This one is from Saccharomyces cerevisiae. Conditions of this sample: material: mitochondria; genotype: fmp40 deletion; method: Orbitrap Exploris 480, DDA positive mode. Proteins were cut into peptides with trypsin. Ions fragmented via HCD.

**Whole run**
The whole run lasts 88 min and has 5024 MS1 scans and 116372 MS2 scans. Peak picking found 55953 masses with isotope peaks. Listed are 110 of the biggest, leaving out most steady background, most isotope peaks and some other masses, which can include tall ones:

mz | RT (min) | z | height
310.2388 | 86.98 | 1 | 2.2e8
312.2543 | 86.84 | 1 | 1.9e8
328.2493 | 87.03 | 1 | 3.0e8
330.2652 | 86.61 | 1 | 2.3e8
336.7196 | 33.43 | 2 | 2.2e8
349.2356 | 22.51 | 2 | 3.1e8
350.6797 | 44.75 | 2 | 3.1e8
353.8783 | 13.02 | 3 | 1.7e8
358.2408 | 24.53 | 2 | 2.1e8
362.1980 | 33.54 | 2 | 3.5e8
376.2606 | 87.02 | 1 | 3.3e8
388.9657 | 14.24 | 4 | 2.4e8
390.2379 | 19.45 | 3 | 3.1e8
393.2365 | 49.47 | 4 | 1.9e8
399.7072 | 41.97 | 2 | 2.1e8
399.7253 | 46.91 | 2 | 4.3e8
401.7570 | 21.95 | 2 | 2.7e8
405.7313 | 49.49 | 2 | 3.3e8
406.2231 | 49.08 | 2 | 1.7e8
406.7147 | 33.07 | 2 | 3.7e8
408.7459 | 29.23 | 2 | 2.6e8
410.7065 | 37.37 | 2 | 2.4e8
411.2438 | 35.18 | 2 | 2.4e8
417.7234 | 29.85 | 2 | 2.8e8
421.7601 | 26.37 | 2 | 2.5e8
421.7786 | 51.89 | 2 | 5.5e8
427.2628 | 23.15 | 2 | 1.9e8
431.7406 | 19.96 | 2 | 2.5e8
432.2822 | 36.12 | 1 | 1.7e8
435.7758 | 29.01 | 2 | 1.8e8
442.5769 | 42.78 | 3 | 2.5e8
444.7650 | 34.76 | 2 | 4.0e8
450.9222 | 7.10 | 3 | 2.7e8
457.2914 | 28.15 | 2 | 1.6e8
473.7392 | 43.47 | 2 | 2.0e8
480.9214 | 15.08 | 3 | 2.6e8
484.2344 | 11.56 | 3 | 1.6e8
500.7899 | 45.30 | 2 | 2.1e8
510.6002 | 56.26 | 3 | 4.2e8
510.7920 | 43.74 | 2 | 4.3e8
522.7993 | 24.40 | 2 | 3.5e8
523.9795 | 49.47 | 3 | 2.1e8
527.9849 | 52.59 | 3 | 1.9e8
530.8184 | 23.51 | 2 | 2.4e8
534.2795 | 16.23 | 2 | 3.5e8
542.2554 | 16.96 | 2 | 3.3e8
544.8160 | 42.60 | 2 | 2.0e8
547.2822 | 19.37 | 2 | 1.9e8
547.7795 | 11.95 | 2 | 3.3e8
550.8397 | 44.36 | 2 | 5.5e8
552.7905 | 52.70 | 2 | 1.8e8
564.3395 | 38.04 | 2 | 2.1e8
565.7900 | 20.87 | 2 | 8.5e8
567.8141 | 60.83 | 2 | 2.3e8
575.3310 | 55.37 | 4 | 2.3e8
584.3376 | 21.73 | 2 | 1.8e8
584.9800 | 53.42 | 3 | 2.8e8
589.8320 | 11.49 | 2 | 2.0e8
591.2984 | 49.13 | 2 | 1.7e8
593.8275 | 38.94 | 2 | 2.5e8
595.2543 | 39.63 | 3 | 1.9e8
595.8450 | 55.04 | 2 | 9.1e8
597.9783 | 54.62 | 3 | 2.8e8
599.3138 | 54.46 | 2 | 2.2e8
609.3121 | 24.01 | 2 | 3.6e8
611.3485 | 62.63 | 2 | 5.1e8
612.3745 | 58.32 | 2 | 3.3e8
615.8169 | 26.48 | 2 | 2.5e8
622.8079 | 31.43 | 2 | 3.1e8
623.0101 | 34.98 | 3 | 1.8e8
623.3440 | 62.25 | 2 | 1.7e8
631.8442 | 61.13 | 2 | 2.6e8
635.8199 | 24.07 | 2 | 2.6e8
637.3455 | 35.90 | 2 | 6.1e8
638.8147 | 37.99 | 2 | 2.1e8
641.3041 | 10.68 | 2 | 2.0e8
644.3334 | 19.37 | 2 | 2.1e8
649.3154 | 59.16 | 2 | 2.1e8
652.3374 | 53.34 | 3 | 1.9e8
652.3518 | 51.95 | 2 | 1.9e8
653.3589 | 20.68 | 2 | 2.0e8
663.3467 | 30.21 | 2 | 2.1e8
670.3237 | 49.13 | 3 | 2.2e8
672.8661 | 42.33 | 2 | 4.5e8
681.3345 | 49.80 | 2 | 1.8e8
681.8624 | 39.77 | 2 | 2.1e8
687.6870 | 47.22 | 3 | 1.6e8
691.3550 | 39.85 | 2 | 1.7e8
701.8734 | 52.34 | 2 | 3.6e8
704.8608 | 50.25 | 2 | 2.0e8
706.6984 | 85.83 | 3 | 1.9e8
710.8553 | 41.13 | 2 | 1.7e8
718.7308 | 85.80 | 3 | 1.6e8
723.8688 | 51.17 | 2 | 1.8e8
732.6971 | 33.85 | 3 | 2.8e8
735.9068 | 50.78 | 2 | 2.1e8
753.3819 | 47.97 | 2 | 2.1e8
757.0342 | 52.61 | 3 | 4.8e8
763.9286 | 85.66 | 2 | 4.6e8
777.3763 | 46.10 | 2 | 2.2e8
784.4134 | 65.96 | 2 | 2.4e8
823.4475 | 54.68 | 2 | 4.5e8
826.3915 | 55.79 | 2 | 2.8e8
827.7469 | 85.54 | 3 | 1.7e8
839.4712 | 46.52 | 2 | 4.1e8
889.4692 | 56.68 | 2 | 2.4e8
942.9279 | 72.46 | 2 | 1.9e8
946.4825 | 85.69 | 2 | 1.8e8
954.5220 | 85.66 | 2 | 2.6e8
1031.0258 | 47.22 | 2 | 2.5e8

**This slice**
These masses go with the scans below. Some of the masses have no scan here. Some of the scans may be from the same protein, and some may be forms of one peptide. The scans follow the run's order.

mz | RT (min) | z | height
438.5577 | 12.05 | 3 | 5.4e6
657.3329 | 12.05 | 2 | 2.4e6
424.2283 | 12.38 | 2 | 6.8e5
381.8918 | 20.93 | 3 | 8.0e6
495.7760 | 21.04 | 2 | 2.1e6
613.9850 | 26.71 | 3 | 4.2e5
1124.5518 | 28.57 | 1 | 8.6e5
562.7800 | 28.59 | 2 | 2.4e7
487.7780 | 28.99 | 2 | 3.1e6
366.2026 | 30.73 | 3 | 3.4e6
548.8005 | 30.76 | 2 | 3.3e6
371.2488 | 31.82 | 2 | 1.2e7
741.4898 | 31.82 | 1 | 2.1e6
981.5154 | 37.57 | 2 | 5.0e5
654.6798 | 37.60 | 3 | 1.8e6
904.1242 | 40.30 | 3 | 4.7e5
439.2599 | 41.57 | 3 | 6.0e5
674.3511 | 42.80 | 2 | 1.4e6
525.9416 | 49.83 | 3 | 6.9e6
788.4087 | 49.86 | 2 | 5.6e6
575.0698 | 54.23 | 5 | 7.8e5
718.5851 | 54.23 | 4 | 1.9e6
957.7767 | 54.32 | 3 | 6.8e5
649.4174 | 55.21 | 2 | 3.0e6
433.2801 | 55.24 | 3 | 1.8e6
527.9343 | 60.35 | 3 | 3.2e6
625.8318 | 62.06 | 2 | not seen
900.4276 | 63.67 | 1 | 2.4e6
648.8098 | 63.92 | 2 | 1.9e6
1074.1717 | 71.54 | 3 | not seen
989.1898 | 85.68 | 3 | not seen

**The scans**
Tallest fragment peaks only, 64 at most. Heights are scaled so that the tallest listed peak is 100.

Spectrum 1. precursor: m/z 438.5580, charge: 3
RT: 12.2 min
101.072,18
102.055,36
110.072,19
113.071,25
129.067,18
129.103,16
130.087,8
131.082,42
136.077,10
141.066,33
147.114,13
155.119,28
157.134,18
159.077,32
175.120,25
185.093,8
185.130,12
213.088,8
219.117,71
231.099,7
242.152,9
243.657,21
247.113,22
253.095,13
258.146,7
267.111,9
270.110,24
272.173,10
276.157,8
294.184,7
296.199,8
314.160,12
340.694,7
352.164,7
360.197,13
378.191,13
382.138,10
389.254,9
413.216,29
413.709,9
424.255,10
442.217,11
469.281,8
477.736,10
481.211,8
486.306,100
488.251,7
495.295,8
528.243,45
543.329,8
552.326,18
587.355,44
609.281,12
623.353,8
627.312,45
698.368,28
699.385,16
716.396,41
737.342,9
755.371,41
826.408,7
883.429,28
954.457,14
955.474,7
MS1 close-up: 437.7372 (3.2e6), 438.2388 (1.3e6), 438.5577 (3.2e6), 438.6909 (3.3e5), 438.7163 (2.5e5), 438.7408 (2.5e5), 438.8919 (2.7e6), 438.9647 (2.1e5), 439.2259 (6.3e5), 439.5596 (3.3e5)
Annotation: y1 +K at 147.114 | y2 +E at 276.157 | y3 +H at 413.216 | y4 +D at 528.243 | y5 +V at 627.312 | y5²⁺ at 314.160 | y7 +GA at 755.371 | y7²⁺ at 378.191 | y8 +A at 826.408 | y8²⁺ at 413.709 | y9 +G at 883.429 | y9²⁺ at 442.217 | y10 +A at 954.457 | y10²⁺ at 477.736 | b2 +M(+15.99)V at 247.113 | b3 +L at 360.197 | b5 +AG at 488.251 | y1-H2O at 129.103 | y1-NH3 at 130.087 | y2-H2O at 258.146 | b3-CH4SO at 296.199 | b5-CH4SO at 424.255 | b6-CH4SO at 495.295 | b8-CH4SO at 623.353 | a2 at 219.117 | internal LAG at 242.152 | internal VDH at 352.164 | internal DHE at 382.138 | E immonium at 102.055 | H immonium at 110.072
Assignment: M(+15.99)VLAGAGAVDHEK - 0.99
Probably mixed in: GTETPTLR (2+, m/z 437.74): b2 at 159.077 | y1 at 175.120 | y3 at 389.254 | y4 at 486.306 | y5 at 587.355 | y6 at 716.396

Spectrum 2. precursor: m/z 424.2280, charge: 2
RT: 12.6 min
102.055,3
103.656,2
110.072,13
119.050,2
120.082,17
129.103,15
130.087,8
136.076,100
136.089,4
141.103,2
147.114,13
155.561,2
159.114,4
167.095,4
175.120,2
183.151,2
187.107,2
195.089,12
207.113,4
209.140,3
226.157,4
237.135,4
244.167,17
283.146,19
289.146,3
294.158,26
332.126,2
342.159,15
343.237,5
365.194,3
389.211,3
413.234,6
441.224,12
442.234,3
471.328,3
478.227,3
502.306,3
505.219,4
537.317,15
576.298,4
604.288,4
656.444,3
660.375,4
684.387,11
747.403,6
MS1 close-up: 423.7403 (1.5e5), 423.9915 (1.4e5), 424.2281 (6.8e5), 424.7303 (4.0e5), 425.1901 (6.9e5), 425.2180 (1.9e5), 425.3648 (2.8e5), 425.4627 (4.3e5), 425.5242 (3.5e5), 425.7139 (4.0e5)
Annotation: y1 +K at 147.114 | y2 +P at 244.167 | y3 +V at 343.237 | y5 +GH at 537.317 | y6 +F at 684.387 | b4 at 505.219 | b5 +V at 604.288 | y1-H2O at 129.103 | y1-NH3 at 130.087 | y2-H2O at 226.157 | a2 at 283.146 | a5 at 576.298 | internal GH-CO at 167.095 | internal GH at 195.089 | internal HV-CO at 209.140 | internal HV at 237.135 | internal GHV at 294.158 | internal FGH at 342.159 | internal FGHV at 441.224 | H immonium at 110.072 | F immonium at 120.082 | Y immonium at 136.076
Assignment: YFGHVPK - 0.99

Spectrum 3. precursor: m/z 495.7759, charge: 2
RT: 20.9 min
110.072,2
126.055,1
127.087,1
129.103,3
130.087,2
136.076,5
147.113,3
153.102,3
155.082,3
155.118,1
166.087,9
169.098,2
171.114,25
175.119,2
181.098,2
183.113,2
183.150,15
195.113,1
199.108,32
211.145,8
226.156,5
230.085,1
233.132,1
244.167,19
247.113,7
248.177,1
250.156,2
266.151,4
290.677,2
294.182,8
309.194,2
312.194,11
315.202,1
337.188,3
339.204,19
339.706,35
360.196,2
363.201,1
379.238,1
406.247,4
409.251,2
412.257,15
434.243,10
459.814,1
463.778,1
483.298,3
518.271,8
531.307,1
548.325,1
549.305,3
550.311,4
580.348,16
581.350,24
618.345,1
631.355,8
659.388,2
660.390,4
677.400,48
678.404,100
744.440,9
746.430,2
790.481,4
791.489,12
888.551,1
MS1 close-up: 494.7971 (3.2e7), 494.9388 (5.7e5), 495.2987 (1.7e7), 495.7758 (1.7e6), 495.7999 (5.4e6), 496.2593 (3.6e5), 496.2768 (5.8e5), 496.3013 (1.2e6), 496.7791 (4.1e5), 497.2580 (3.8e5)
Annotation: y1 +R at 175.119 | y5 at 518.271 | y6 +I at 631.355 | y7 +I at 744.440 | b2 +VM(+15.99) at 247.113 | b3 +I at 360.196 | b2-CH4SO at 183.113 | parent-CH4SO²⁺ at 463.778
Assignment: VM(+15.99)IIGATNR - 0.90

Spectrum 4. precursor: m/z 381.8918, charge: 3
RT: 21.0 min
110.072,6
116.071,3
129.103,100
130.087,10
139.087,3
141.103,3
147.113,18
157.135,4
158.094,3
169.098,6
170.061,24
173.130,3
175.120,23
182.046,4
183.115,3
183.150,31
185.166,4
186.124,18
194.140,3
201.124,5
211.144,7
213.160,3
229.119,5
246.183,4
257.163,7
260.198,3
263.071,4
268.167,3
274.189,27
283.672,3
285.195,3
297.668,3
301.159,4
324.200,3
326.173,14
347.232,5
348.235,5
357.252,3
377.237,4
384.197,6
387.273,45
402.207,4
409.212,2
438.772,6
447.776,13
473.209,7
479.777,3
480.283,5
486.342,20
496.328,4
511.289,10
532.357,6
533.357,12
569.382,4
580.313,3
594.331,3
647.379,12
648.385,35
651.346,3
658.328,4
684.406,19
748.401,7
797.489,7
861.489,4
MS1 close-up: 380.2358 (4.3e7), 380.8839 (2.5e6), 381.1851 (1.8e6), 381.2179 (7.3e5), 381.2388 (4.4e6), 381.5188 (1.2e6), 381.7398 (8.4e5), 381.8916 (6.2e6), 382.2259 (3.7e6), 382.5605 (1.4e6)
Annotation: y1 +R at 175.120 | y2 +V at 274.189 | y3 +I at 387.273 | y3²⁺ at 194.140 | y4 +V at 486.342 | y6 +DM(+15.99) at 748.401 | y7 +I at 861.489 | y8²⁺ +P at 479.777 | b2 +GK at 186.124 | b5 +PID at 511.289 | b6 +M(+15.99) at 658.328 | y1-NH3 at 158.094 | y2-NH3 at 257.163 | y5-CH4SO at 569.382 | y6-CH4SO at 684.406 | y7-CH4SO at 797.489 | y8-CH4SO²⁺ at 447.776 | b2-NH3 at 169.098 | b6-CH4SO at 594.331 | internal PID at 326.173 | internal PIDM(+15.99) at 473.209
Assignment: GKPIDM(+15.99)VIVR - 0.99

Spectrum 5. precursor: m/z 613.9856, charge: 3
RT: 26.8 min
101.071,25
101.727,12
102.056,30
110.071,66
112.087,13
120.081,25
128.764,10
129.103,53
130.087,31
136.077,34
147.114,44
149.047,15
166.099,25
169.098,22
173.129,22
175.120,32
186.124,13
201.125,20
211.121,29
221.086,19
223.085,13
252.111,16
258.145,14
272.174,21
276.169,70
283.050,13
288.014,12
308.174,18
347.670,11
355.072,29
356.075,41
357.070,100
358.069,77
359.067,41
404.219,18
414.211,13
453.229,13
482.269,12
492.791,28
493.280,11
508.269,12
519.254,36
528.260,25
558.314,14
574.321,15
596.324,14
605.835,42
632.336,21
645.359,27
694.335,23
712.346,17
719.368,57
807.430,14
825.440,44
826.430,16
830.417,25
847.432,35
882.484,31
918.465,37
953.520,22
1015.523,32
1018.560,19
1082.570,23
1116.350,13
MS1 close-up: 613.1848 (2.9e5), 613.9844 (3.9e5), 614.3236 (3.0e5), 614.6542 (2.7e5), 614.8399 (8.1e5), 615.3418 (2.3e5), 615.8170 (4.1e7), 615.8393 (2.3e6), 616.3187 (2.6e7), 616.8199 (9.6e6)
Annotation: y1 +R at 175.120 | y2 +T at 276.169 | y4 +QD at 519.254 | y5 +I at 632.336 | y6 +S at 719.368 | y7 +Q at 847.432 | y8 +A at 918.465 | y9 +P at 1015.523 | y9²⁺ at 508.269 | b3 +LYH at 414.211 | b4 +N at 528.260 | b6 +PS at 712.346 | b7 +L at 825.440 | y7-NH3 at 830.417 | b6-H2O at 694.335 | b6-H2O²⁺ at 347.670 | b7-H2O at 807.430 | b7-H2O²⁺ at 404.219 | b8-NH3²⁺ at 453.229 | Q immonium at 101.071 | H immonium at 110.071 | R-NH3 immonium at 112.087 | Y immonium at 136.077
Assignment: LYHNPSLPAQSIQDTR - 0.99

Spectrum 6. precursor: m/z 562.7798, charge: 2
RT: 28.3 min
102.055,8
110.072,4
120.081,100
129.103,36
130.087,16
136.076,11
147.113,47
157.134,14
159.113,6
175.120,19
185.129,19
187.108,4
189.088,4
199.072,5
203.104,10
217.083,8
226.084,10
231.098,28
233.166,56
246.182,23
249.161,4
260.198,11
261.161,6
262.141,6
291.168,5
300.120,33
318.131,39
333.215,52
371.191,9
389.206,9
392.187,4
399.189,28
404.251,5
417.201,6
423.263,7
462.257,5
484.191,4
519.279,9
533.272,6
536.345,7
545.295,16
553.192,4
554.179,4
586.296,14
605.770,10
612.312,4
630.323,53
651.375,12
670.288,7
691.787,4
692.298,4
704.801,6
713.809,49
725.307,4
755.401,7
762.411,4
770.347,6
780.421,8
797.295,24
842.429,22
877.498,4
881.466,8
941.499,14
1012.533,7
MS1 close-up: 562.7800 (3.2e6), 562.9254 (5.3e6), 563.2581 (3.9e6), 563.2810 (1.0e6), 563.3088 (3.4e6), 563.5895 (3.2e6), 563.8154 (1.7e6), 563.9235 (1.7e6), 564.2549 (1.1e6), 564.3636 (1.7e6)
Annotation: y1 +K at 147.113 | y2 +I at 260.198 | y3 +Y at 423.263 | y4 +L at 536.345 | y5 +D at 651.375 | y6 +E at 780.421 | y7 +T at 881.466 | y1-H2O at 129.103 | y1-NH3 at 130.087 | y6-H2O at 762.411 | b2-H2O at 226.084 | a1 at 102.055 | Y immonium at 136.076
Assignment: ENTEDLYIK - 0.99

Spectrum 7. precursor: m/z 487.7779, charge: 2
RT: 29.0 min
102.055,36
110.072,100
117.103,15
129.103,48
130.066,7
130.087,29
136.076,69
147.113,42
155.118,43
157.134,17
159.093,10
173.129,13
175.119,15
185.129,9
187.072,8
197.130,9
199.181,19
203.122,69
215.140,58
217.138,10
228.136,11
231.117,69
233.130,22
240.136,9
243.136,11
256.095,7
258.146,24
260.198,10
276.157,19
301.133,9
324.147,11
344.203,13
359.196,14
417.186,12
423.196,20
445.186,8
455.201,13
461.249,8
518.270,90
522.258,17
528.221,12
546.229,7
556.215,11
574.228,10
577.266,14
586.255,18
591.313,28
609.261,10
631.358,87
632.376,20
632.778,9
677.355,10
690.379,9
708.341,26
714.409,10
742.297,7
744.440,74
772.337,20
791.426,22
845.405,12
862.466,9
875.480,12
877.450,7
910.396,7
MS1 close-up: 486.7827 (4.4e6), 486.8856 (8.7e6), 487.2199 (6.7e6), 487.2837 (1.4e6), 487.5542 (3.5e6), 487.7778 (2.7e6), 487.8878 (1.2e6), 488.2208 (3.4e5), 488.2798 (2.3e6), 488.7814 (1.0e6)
Compared with scan 3, the neutral mass is about 16.00 Da lighter. The peaks in common include that scan's y1, y5, y6 and y7. Shifted by that mass: scan 3's b2 to 231.117, b3 to 344.203.
Annotation: y1 +R at 175.119 | y4 +ATN at 461.249 | y5 +G at 518.270 | y6 +I at 631.358 | y7 +I at 744.440 | y8 +M at 875.480 | b2 +VM at 231.117 | b3 +I at 344.203 | a2 at 203.122
Assignment: VMIIGATNR - 0.99

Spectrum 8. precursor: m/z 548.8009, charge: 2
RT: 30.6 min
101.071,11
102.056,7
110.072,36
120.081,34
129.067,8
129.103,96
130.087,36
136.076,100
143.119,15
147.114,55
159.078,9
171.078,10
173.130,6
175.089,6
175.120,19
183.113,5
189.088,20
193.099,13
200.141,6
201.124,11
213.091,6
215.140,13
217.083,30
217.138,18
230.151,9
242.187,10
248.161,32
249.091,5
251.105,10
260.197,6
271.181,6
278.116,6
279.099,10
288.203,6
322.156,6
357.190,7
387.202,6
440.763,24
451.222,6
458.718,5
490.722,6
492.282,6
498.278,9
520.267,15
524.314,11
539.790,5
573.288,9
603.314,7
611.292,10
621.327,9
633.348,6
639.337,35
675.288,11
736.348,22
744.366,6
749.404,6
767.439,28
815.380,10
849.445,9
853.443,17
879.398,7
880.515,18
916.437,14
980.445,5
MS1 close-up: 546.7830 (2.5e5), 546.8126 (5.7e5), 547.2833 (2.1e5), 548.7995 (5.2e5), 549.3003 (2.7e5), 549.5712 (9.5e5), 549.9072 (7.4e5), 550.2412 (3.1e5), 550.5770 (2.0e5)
Annotation: y1 +K at 147.114 | y2 +T at 248.161 | y4 +YI at 524.314 | y5 +D at 639.337 | y6 +K at 767.439 | y7 +L at 880.515 | y7²⁺ at 440.763 | y8²⁺ +D at 498.278 | b2 +TD at 217.083 | b5 +LKD at 573.288 | b6 +Y at 736.348 | b7 +I at 849.445 | y1-H2O at 129.103 | y1-NH3 at 130.087 | y2-H2O at 230.151 | y5-H2O at 621.327 | y6-H2O at 749.404 | a2 at 189.088 | parent-H2O²⁺ at 539.790 | internal IT at 215.140 | internal LK at 242.187 | internal DY-CO at 251.105 | internal DY at 279.099 | Y immonium at 136.076
Assignment: TDLKDYITK - 0.99

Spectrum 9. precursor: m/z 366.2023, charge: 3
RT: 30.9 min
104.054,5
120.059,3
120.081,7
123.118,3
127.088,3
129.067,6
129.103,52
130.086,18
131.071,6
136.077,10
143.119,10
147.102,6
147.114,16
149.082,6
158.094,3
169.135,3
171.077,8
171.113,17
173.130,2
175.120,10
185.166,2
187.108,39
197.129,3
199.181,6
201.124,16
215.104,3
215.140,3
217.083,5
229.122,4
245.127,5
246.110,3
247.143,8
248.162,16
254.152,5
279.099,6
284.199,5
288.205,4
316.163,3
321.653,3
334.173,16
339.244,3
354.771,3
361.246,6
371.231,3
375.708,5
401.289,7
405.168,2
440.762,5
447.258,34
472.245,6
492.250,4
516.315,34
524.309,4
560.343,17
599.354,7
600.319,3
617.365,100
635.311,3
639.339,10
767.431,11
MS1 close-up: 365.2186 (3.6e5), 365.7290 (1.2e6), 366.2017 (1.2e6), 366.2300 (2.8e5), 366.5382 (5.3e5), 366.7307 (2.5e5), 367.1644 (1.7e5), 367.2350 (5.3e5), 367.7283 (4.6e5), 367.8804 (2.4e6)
The same neutral mass as scan 8, at another charge and at about the same time. Recurring here: that scan's b2, y1, y2, y4, y5, y6 and y7²⁺.
Annotation: y1 +K at 147.114 | y2 +T at 248.162 | y3 +I at 361.246 | y4 +Y at 524.309 | y5 +D at 639.339 | y6 +K at 767.431 | y7²⁺ +L at 440.762 | b2 +TD at 217.083 | y1-H2O at 129.103 | y1-NH3 at 130.086 | y6-NH3²⁺ at 375.708 | Y immonium at 136.077
Assignment: TDLKDYITK - 0.99

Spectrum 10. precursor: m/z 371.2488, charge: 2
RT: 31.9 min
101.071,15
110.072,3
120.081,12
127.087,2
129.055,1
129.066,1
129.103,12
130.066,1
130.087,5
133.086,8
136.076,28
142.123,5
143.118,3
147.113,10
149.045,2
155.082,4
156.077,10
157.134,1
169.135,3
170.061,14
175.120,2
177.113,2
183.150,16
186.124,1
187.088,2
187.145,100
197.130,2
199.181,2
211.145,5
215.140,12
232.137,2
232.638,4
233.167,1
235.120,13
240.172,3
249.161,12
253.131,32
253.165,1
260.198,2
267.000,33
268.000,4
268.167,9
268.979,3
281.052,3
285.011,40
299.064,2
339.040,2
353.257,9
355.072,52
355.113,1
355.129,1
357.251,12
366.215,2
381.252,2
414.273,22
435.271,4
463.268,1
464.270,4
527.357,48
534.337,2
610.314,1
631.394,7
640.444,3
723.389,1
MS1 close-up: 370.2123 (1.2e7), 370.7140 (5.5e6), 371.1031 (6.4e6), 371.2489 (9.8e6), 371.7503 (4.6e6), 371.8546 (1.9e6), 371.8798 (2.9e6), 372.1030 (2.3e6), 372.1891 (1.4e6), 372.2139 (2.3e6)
Annotation: y1 +K at 147.113 | y2 +I at 260.198 | y3 +P at 357.251 | y4 +G at 414.273 | y5 +L at 527.357 | y6 +I at 640.444 | b2 +TI at 215.140 | y1-H2O at 129.103 | y1-NH3 at 130.087 | b2-H2O at 197.130 | a2 at 187.145 | internal LGP at 268.167 | internal ILGP at 381.252
Assignment: TILGPIK - 0.99

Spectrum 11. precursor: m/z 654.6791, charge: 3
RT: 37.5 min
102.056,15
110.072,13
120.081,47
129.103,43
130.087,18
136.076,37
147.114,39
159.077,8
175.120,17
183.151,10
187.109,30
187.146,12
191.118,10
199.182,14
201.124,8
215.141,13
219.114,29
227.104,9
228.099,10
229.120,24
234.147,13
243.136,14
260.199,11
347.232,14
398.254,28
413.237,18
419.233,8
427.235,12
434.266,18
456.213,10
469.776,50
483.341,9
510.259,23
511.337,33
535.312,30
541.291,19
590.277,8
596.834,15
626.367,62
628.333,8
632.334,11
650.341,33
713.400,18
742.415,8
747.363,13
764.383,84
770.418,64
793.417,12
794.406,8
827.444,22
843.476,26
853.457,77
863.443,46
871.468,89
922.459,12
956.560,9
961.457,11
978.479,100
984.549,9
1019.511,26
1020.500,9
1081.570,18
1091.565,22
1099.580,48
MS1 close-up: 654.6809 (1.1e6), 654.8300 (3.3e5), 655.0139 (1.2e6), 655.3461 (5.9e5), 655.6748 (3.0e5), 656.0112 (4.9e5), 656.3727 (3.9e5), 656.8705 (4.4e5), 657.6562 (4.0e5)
Annotation: y1 +K at 147.114 | y2 +L at 260.199 | y3 +S at 347.232 | y4 +S at 434.266 | y5 +T at 535.312 | y6 +D at 650.341 | y7 +N at 764.383 | y8 +V at 863.443 | y9 +D at 978.479 | y10 +I at 1091.565 | b3 +RQL at 398.254 | b4 +I at 511.337 | b5 +D at 626.367 | b6 +S at 713.400 | b7 +G at 770.418 | b8 +T at 871.468 | b9 +I at 984.549 | b10 +D at 1099.580 | y1-H2O at 129.103 | y1-NH3 at 130.087 | y6-H2O at 632.334 | y7-NH3 at 747.363 | y9-NH3 at 961.457 | b3-NH3²⁺ at 191.118 | b8-H2O at 853.457 | b8-H2O²⁺ at 427.235 | b10-H2O at 1081.570 | b10-H2O²⁺ at 541.291 | a4 at 483.341 | a8 at 843.476 | a9 at 956.560 | internal GT at 159.077 | internal TI-CO at 187.146 | internal SL at 201.124 | internal TI at 215.141 | internal ID at 229.120
Assignment: RQLIDSGTIDVNDTSSLK - 0.99

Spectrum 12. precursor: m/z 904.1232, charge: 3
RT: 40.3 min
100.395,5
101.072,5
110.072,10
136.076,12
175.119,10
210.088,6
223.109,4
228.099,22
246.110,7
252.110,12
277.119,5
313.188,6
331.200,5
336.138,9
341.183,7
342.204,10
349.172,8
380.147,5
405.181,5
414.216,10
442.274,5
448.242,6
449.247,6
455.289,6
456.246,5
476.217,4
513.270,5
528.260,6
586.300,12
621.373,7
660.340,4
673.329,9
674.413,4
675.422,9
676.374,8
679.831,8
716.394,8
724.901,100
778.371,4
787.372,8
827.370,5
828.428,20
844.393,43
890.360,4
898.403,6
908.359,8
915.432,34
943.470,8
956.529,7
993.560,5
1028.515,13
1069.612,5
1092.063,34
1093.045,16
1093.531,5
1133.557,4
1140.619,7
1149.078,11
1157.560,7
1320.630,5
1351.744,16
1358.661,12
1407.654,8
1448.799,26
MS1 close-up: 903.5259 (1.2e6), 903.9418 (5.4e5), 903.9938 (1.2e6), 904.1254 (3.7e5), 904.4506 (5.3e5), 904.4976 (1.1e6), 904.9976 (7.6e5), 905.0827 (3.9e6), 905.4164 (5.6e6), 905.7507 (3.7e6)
Against scan 5, this peptide measures about 870.41 Da heavier. Shared peaks include scan 5's b3, b4 and y1. Moved by the same mass, divided by the ion's charge: scan 5's y9²⁺ to 943.470 (y16²⁺ here).
Annotation: y1 +R at 175.119 | y16²⁺ at 943.470 | y19²⁺ +PSL at 1092.063 | y20²⁺ +N at 1149.078 | b3 +LYH at 414.216 | b4 +N at 528.260 | y8-NH3 at 1028.515 | Q immonium at 101.072 | H immonium at 110.072 | Y immonium at 136.076
Assignment: LYHNPSLPAQSIQDTRDDELLER - 0.60

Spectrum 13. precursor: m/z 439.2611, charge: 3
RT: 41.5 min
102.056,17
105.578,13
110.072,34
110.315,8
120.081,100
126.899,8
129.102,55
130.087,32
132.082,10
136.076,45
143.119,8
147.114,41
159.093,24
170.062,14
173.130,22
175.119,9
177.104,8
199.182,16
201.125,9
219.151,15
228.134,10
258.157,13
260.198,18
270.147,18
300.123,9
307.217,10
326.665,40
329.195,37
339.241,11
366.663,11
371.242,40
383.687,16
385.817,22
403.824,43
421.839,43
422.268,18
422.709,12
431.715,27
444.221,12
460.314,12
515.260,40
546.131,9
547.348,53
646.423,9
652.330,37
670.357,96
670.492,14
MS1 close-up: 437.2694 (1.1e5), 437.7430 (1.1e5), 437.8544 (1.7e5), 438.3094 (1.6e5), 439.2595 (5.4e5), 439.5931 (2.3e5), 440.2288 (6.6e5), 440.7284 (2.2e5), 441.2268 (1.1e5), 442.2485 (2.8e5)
Annotation: y1 +K at 147.114 | y2 +I at 260.198 | y4 +SL at 460.314 | y5 +S at 547.348 | y6 +V at 646.423 | b2 +TR at 258.157 | b3 +L at 371.242 | b6 +PSD at 670.357 | y1-H2O at 129.102 | y1-NH3 at 130.087 | internal PSD at 300.123
Assignment: TRLPSDVSSLIK - 0.99

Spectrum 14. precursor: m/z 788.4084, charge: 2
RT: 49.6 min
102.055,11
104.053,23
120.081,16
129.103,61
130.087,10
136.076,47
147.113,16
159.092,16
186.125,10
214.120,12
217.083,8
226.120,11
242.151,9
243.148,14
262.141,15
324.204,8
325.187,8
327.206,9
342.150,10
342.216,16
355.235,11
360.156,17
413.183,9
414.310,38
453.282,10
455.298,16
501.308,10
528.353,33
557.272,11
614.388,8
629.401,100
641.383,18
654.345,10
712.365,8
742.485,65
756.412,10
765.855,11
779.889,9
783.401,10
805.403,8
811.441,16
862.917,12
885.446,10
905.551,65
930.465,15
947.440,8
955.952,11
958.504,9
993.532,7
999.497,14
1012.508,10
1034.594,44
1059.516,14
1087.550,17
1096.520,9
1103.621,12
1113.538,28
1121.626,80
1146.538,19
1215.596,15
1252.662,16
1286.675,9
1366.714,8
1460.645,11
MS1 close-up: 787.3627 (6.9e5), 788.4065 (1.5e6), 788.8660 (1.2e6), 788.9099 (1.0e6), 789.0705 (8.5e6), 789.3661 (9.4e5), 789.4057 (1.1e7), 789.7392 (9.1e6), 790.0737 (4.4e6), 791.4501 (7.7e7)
Annotation: y1 +K at 147.113 | y2 +D at 262.141 | b6 at 712.365 | b7 +V at 811.441 | b8 +F at 958.504 | b9 +E at 1087.550 | b10 +Q at 1215.596 | y1-H2O at 129.103 | y1-NH3 at 130.087 | parent-NH3²⁺ at 779.889 | E immonium at 102.055 | F immonium at 120.081
Assignment: RLSPEEVFEQVDK - 0.90

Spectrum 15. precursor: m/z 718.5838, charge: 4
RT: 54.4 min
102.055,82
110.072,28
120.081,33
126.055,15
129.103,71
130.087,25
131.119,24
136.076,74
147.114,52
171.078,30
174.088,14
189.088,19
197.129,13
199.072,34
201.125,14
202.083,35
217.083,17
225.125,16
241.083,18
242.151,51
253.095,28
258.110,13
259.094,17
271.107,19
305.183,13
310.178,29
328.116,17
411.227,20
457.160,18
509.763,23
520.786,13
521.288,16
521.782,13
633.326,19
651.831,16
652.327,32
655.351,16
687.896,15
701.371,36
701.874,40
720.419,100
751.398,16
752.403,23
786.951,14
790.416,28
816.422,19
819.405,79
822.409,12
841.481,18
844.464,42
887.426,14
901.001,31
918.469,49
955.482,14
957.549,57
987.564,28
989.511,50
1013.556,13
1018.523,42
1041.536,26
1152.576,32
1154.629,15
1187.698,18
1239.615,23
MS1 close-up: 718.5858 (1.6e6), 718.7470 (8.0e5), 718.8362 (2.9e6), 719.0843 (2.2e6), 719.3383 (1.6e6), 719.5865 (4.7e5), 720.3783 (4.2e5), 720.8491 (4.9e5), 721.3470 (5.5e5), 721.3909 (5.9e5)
Annotation: y1 +K at 147.114 | y2 +Y at 310.178 | y3 +T at 411.227 | y6 +HEI at 790.416 | y8²⁺ +HL at 520.786 | y10²⁺ +FD at 651.831 | y11²⁺ +V at 701.371 | b2 +ES at 217.083 | y1-H2O at 129.103 | y1-NH3 at 130.087 | b2-H2O at 199.072 | b3-H2O at 328.116 | b4-H2O at 457.160 | a1 at 102.055 | a2 at 189.088 | H immonium at 110.072 | F immonium at 120.081 | Y immonium at 136.076 | y8²⁺ iso1 at 521.288 | y11²⁺ iso1 at 701.874
Assignment: ESEEVDKM(+15.99)YDEVVFDHLHEITYK - 0.90

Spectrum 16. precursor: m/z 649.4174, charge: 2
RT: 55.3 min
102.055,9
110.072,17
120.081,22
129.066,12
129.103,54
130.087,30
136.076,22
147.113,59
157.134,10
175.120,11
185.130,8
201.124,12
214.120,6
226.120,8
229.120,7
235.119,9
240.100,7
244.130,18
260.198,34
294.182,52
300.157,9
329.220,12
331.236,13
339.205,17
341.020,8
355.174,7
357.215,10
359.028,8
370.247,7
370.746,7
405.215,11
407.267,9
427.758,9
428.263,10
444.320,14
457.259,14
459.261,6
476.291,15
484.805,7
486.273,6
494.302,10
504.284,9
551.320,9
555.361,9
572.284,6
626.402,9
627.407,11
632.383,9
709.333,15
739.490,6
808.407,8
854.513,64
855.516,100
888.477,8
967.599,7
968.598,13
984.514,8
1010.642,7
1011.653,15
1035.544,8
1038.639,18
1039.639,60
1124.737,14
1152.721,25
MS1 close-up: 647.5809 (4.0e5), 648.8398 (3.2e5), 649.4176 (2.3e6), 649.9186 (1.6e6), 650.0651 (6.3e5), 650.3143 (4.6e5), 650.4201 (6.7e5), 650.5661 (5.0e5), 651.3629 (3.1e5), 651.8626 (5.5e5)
Annotation: y1 +K at 147.113 | y2 +L at 260.198 | y3 +A at 331.236 | y4 +I at 444.320 | b5 at 555.361 | b6 +A at 626.402 | b7 +L at 739.490 | b7²⁺ at 370.247 | b8 +D at 854.513 | b8²⁺ at 427.758 | b9 +I at 967.599 | b10 +A at 1038.639 | y1-H2O at 129.103 | y1-NH3 at 130.087 | a10 at 1010.642 | internal ALD at 300.157 | internal ATIA at 357.215
Assignment: RIATIALDIALK - 0.99

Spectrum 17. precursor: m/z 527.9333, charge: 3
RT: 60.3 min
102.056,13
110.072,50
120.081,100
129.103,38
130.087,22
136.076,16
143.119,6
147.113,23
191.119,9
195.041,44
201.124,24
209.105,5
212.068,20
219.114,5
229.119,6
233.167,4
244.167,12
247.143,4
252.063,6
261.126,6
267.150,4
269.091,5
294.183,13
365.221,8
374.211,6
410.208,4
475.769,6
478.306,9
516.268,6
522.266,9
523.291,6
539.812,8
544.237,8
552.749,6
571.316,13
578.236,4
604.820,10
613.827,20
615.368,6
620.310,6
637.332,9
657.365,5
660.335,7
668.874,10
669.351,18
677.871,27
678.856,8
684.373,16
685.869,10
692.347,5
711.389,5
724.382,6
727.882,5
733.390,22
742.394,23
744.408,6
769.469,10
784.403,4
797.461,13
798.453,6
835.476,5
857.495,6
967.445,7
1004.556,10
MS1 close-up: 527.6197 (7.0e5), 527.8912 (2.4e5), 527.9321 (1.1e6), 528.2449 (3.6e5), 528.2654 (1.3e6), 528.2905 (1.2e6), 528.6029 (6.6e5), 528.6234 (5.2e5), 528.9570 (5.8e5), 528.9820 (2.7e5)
Annotation: y1 +K at 147.113 | y2 +F at 294.183 | y3 +A at 365.221 | y4 +L at 478.306 | y5 +H at 615.368 | y6 +E at 744.408 | y7 +L at 857.495 | y8 +F at 1004.556 | y9²⁺ +H at 571.316 | y11²⁺ +TA at 657.365 | y12²⁺ +G at 685.869 | b2 +NN(-17.03) at 212.068 | b3 +G at 269.091 | b6 +TAH at 578.236 | b10²⁺ at 552.749 | y1-H2O at 129.103 | y1-NH3 at 130.087 | b2-NH3 at 195.041 | b3-NH3 at 252.063 | b10-NH3²⁺ at 544.237 | parent-NH3³⁺ at 522.266 | internal AF-CO at 191.119 | internal AH at 209.105 | internal AF at 219.114 | E immonium at 102.056 | H immonium at 110.072 | F immonium at 120.081
Assignment: NN(-17.03)GTAHFLEHLAFK - 0.35 or N(-17.03)NGTAHFLEHLAFK - 0.35
Positional isomers that this scan does not fully resolve.

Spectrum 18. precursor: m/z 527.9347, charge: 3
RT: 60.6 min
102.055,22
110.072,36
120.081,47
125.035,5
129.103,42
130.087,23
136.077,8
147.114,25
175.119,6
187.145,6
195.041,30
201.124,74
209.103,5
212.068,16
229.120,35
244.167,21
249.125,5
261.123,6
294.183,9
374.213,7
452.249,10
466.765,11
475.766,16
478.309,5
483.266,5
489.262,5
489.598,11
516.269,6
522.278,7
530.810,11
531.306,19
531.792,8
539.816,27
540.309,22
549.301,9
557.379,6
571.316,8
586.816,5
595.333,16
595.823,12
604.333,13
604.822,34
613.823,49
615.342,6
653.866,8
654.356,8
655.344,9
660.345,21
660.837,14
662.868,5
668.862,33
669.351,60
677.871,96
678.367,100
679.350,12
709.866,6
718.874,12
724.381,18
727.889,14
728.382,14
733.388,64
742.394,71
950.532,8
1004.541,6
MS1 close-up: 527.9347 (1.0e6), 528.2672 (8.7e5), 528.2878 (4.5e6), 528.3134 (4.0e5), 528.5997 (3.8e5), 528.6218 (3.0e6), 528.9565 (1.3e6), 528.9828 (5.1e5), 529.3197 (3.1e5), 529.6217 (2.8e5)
Annotation: y1 +K at 147.114 | y2 +F at 294.183 | y4 +LA at 478.309 | y9²⁺ at 571.316 | b2 +N(-17.03)N at 212.068 | y1-H2O at 129.103 | y1-NH3 at 130.087 | b2-NH3 at 195.041 | E immonium at 102.055 | H immonium at 110.072 | F immonium at 120.081
Assignment: N(-17.03)NGTAHFLEHLAFK - 0.20 or NN(-17.03)GTAHFLEHLAFK - 0.20
Positional isomers that this scan does not fully resolve.

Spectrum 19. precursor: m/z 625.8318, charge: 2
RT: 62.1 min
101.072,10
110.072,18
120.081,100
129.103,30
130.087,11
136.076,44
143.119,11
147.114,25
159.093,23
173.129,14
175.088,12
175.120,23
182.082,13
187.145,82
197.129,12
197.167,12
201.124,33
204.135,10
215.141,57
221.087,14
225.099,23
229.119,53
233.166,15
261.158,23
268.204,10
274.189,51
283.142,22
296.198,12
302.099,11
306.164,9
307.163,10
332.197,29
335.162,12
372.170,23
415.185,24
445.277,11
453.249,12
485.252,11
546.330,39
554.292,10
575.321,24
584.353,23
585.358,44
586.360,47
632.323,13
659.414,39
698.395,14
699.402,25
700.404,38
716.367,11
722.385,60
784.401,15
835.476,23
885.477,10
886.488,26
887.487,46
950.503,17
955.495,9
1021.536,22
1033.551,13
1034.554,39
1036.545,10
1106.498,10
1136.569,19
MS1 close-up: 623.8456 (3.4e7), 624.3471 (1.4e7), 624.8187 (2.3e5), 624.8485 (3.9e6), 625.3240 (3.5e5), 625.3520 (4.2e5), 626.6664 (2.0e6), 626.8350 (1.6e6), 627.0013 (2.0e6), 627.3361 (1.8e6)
Annotation: y1 +R at 175.120 | y2 +V at 274.189 | y5 +SVD at 575.321 | y6 +F at 722.385 | y7 +I at 835.476 | y8 +D at 950.503 | y9 +A at 1021.536 | y10 +D at 1136.569 | b2 +LD at 229.119 | b4 +AD at 415.185 | a2 at 201.124 | internal DAD at 302.099 | F immonium at 120.081
Assignment: LDADIFSVDVR at M+1 - 0.99

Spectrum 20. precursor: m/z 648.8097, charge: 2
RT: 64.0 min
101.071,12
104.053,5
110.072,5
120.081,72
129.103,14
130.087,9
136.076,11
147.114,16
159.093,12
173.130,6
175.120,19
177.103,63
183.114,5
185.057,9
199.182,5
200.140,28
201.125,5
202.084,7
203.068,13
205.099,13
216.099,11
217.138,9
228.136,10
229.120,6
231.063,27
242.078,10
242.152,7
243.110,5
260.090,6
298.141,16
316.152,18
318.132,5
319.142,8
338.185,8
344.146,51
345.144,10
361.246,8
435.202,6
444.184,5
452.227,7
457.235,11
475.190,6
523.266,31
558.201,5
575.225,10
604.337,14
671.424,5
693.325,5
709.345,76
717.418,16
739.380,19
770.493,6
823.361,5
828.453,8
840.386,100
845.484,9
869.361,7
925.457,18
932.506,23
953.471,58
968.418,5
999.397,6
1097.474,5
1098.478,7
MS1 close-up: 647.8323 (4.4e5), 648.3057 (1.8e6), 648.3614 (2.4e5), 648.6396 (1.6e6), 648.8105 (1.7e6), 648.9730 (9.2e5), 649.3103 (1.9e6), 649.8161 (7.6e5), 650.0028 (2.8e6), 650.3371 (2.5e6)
Annotation: y1 +R at 175.120 | y2 +Y at 338.185 | y3 +N at 452.227 | y4 +A at 523.266 | y5 +W at 709.345 | y6 +M at 840.386 | y7 +I at 953.471 | b2 +DD at 231.063 | b3 +I at 344.146 | b4 +I at 457.235 | y3-NH3 at 435.202 | y6-NH3 at 823.361 | a2 at 203.068 | a3 at 316.152 | internal DI-CO at 201.125 | internal DI at 229.120 | M immonium at 104.053 | Y immonium at 136.076 | W immonium at 159.093
Assignment: DDIIMWANYR - 0.99

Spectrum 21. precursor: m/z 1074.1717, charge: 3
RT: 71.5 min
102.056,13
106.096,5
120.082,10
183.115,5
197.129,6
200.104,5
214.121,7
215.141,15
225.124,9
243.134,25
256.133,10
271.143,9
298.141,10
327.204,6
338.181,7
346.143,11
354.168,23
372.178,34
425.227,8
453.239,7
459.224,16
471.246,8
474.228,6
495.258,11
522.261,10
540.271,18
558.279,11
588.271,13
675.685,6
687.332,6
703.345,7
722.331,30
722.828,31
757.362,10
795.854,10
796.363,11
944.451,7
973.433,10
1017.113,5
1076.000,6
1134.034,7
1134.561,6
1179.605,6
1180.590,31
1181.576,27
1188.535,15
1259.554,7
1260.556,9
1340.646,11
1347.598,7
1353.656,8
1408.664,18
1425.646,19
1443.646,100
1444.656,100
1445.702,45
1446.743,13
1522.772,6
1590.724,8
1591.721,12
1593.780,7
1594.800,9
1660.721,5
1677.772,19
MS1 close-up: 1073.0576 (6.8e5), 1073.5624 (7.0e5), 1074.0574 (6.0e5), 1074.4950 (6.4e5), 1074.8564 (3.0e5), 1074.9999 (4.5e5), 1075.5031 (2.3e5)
Annotation: no ion series assigned
Assignment: none found

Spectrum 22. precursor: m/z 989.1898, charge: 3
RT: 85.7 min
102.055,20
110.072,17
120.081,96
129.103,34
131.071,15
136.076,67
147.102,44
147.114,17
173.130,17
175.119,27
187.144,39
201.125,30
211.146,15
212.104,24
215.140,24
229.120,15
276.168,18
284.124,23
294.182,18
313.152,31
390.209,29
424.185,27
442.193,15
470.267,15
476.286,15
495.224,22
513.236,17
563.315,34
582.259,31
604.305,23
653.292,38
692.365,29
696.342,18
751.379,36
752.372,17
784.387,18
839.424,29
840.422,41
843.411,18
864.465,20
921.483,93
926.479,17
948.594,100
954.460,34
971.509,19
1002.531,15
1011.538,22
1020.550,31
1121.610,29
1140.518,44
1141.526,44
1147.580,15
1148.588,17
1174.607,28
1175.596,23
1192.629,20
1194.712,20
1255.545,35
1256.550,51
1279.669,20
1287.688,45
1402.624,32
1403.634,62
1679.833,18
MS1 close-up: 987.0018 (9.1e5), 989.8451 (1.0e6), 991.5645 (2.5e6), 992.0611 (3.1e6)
Annotation: y1 +R at 175.119 | y4 +AGS at 390.209 | y6 +VD at 604.305 | y7 +F at 751.379 | y8 +I at 864.465 | y9 +G at 921.483 | y10 +V at 1020.550 | y11 +T at 1121.610 | y12 +A at 1192.629 | y13 +S at 1279.669 | b2 +LP at 211.146 | b10 at 1011.538 | b11 +Y at 1174.607 | b12 +I at 1287.688 | y10-H2O at 1002.531 | y12-NH3 at 1175.596 | internal PNT at 313.152 | E immonium at 102.055 | F immonium at 120.081 | Y immonium at 136.076
Assignment: LPN(+0.98)GLTIATEYIPNTSSATVGIFVDAGSR - 0.85

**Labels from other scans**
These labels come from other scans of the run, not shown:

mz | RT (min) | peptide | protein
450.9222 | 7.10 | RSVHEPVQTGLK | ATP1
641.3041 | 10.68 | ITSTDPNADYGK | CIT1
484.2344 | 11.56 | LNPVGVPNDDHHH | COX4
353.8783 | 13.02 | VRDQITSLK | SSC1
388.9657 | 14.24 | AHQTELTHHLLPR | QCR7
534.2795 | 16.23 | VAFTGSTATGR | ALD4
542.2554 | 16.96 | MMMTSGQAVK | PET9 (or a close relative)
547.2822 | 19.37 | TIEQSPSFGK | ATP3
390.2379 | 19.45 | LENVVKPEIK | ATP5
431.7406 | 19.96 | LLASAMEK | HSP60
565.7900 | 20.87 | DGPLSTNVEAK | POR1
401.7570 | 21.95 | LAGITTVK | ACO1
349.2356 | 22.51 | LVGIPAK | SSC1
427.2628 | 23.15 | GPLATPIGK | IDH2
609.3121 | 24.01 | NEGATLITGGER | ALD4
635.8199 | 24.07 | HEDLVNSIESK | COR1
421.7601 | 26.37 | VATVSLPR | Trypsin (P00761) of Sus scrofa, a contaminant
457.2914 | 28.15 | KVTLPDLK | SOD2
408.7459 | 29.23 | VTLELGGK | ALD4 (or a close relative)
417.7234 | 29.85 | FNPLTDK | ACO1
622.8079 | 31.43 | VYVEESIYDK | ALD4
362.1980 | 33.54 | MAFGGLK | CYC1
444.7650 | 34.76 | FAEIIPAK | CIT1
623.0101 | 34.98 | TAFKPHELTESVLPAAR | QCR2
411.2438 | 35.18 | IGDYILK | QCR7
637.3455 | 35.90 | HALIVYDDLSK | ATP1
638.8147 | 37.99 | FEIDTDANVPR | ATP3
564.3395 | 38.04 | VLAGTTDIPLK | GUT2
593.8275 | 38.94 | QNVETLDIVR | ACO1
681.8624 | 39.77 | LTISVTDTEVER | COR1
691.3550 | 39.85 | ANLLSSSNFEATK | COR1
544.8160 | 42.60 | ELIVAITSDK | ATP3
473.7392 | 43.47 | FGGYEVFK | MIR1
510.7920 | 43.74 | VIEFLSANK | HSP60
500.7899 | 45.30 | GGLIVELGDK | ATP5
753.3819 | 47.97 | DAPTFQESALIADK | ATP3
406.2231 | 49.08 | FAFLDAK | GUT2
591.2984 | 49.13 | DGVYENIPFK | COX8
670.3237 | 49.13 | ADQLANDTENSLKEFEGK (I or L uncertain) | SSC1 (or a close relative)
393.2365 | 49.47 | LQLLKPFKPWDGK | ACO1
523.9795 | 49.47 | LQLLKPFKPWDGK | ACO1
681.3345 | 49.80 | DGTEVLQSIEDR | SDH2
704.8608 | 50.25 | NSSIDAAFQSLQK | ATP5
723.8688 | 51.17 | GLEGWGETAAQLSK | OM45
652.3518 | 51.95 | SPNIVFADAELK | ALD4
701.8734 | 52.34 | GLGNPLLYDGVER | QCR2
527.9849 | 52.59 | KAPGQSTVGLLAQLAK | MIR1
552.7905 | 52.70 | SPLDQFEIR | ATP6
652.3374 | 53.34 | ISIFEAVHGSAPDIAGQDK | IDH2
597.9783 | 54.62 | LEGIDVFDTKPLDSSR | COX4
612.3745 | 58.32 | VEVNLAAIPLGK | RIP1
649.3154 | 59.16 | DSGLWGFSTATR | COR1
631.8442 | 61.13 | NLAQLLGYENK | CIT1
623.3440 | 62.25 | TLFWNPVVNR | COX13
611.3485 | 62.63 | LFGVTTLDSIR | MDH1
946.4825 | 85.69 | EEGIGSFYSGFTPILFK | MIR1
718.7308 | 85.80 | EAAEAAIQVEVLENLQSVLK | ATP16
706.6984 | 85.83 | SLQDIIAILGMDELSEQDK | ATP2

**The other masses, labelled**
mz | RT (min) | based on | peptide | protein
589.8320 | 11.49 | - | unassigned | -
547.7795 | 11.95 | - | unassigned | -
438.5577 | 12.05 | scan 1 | M(+15.99)VLAGAGAVDHEK | MAS1
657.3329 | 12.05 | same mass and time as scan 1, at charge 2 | M(+15.99)VLAGAGAVDHEK | MAS1
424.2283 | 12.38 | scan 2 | YFGHVPK | MAS1
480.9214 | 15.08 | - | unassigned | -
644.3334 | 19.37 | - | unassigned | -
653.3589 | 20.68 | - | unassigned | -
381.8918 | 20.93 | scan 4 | GKPIDM(+15.99)VIVR | LYS12
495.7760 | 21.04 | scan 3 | VM(+15.99)IIGATNR | MSP1
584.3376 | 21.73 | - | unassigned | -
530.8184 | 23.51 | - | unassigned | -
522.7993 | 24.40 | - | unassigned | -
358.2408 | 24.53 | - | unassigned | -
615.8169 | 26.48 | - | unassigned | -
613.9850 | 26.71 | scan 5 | LYHNPSLPAQSIQDTR | JEN1
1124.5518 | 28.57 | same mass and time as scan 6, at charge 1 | ENTEDLYIK | LYS12
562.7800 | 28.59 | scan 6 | ENTEDLYIK | LYS12
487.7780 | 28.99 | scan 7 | VMIIGATNR | MSP1
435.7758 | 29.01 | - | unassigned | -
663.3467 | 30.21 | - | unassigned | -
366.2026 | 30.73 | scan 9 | TDLKDYITK | MAS1
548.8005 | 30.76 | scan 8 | TDLKDYITK | MAS1
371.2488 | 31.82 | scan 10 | TILGPIK | MAS1
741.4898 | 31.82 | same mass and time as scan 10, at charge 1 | TILGPIK | MAS1
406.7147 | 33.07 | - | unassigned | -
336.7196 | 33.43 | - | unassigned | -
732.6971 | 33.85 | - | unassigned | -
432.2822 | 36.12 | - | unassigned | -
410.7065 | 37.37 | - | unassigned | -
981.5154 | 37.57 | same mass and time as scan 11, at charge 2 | RQLIDSGTIDVNDTSSLK | MSP1
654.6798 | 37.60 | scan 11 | RQLIDSGTIDVNDTSSLK | MSP1
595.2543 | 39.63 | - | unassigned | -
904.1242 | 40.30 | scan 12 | LYHNPSLPAQSIQDTRDDELLER (uncertain) | JEN1, if the peptide is right
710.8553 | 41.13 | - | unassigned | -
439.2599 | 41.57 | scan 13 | TRLPSDVSSLIK | EAT1
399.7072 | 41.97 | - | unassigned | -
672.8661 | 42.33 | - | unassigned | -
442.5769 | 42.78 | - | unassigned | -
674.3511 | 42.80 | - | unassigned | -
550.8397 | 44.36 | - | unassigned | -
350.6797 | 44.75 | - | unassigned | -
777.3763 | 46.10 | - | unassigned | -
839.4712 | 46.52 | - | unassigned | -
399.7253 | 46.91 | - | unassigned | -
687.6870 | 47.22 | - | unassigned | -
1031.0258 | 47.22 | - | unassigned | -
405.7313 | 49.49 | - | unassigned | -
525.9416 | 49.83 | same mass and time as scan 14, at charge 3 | RLSPEEVFEQVDK | MAS1
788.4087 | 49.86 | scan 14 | RLSPEEVFEQVDK | MAS1
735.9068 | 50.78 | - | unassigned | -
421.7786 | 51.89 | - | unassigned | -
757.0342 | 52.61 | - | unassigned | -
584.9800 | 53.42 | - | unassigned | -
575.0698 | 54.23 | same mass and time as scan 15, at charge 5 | ESEEVDKM(+15.99)YDEVVFDHLHEITYK | MAS1
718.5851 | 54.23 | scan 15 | ESEEVDKM(+15.99)YDEVVFDHLHEITYK | MAS1
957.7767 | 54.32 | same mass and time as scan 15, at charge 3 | ESEEVDKM(+15.99)YDEVVFDHLHEITYK | MAS1
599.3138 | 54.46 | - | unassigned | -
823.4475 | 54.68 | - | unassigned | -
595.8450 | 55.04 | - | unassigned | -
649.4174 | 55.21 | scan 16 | RIATIALDIALK | LYS12
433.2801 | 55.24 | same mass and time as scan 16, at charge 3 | RIATIALDIALK | LYS12
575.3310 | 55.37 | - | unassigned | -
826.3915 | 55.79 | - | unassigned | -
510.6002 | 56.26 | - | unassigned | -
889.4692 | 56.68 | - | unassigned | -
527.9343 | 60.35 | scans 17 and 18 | NN(-17.03)GTAHFLEHLAFK (only a guess) | MAS1, if the peptide is right
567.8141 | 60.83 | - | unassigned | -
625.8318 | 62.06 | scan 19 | LDADIFSVDVR at M+1 | EAT1
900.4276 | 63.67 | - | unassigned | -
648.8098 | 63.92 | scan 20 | DDIIMWANYR | MAS1
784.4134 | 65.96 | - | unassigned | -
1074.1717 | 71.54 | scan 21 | unassigned | -
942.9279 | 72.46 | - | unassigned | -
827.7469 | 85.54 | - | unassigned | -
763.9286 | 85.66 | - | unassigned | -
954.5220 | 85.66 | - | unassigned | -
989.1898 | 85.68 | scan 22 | LPN(+0.98)GLTIATEYIPNTSSATVGIFVDAGSR | MAS1
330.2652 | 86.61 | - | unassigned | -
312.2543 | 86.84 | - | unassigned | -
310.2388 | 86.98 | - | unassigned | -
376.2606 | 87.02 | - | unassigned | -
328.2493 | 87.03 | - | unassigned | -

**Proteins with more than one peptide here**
- Scans 1, 2, 8, 9, 10, 14, 15, 20 and 22: 8 peptides of Mitochondrial-processing peptidase subunit beta (MAS1, P10507). These scans cover residues 31-59, 150-172, 179-185, 193-201, 208-220, 228-234, 408-420 and 424-433 of its 462 residues. Scans 17 and 18 may belong here too.
- Scans 3, 7 and 11: 2 peptides of Outer mitochondrial transmembrane helix translocase (MSP1, P28737). These scans cover residues 229-237 and 318-335 of its 362 residues.
- Scans 4, 6 and 16: 3 peptides of Homoisocitrate dehydrogenase, mitochondrial (LYS12, P40495). These scans cover residues 134-152 and 180-191 of its 371 residues.
- Scans 13 and 19: 2 peptides of Ethanol acetyltransferase 1 (EAT1, P53208). These scans cover residues 23-34 and 65-75 of its 328 residues.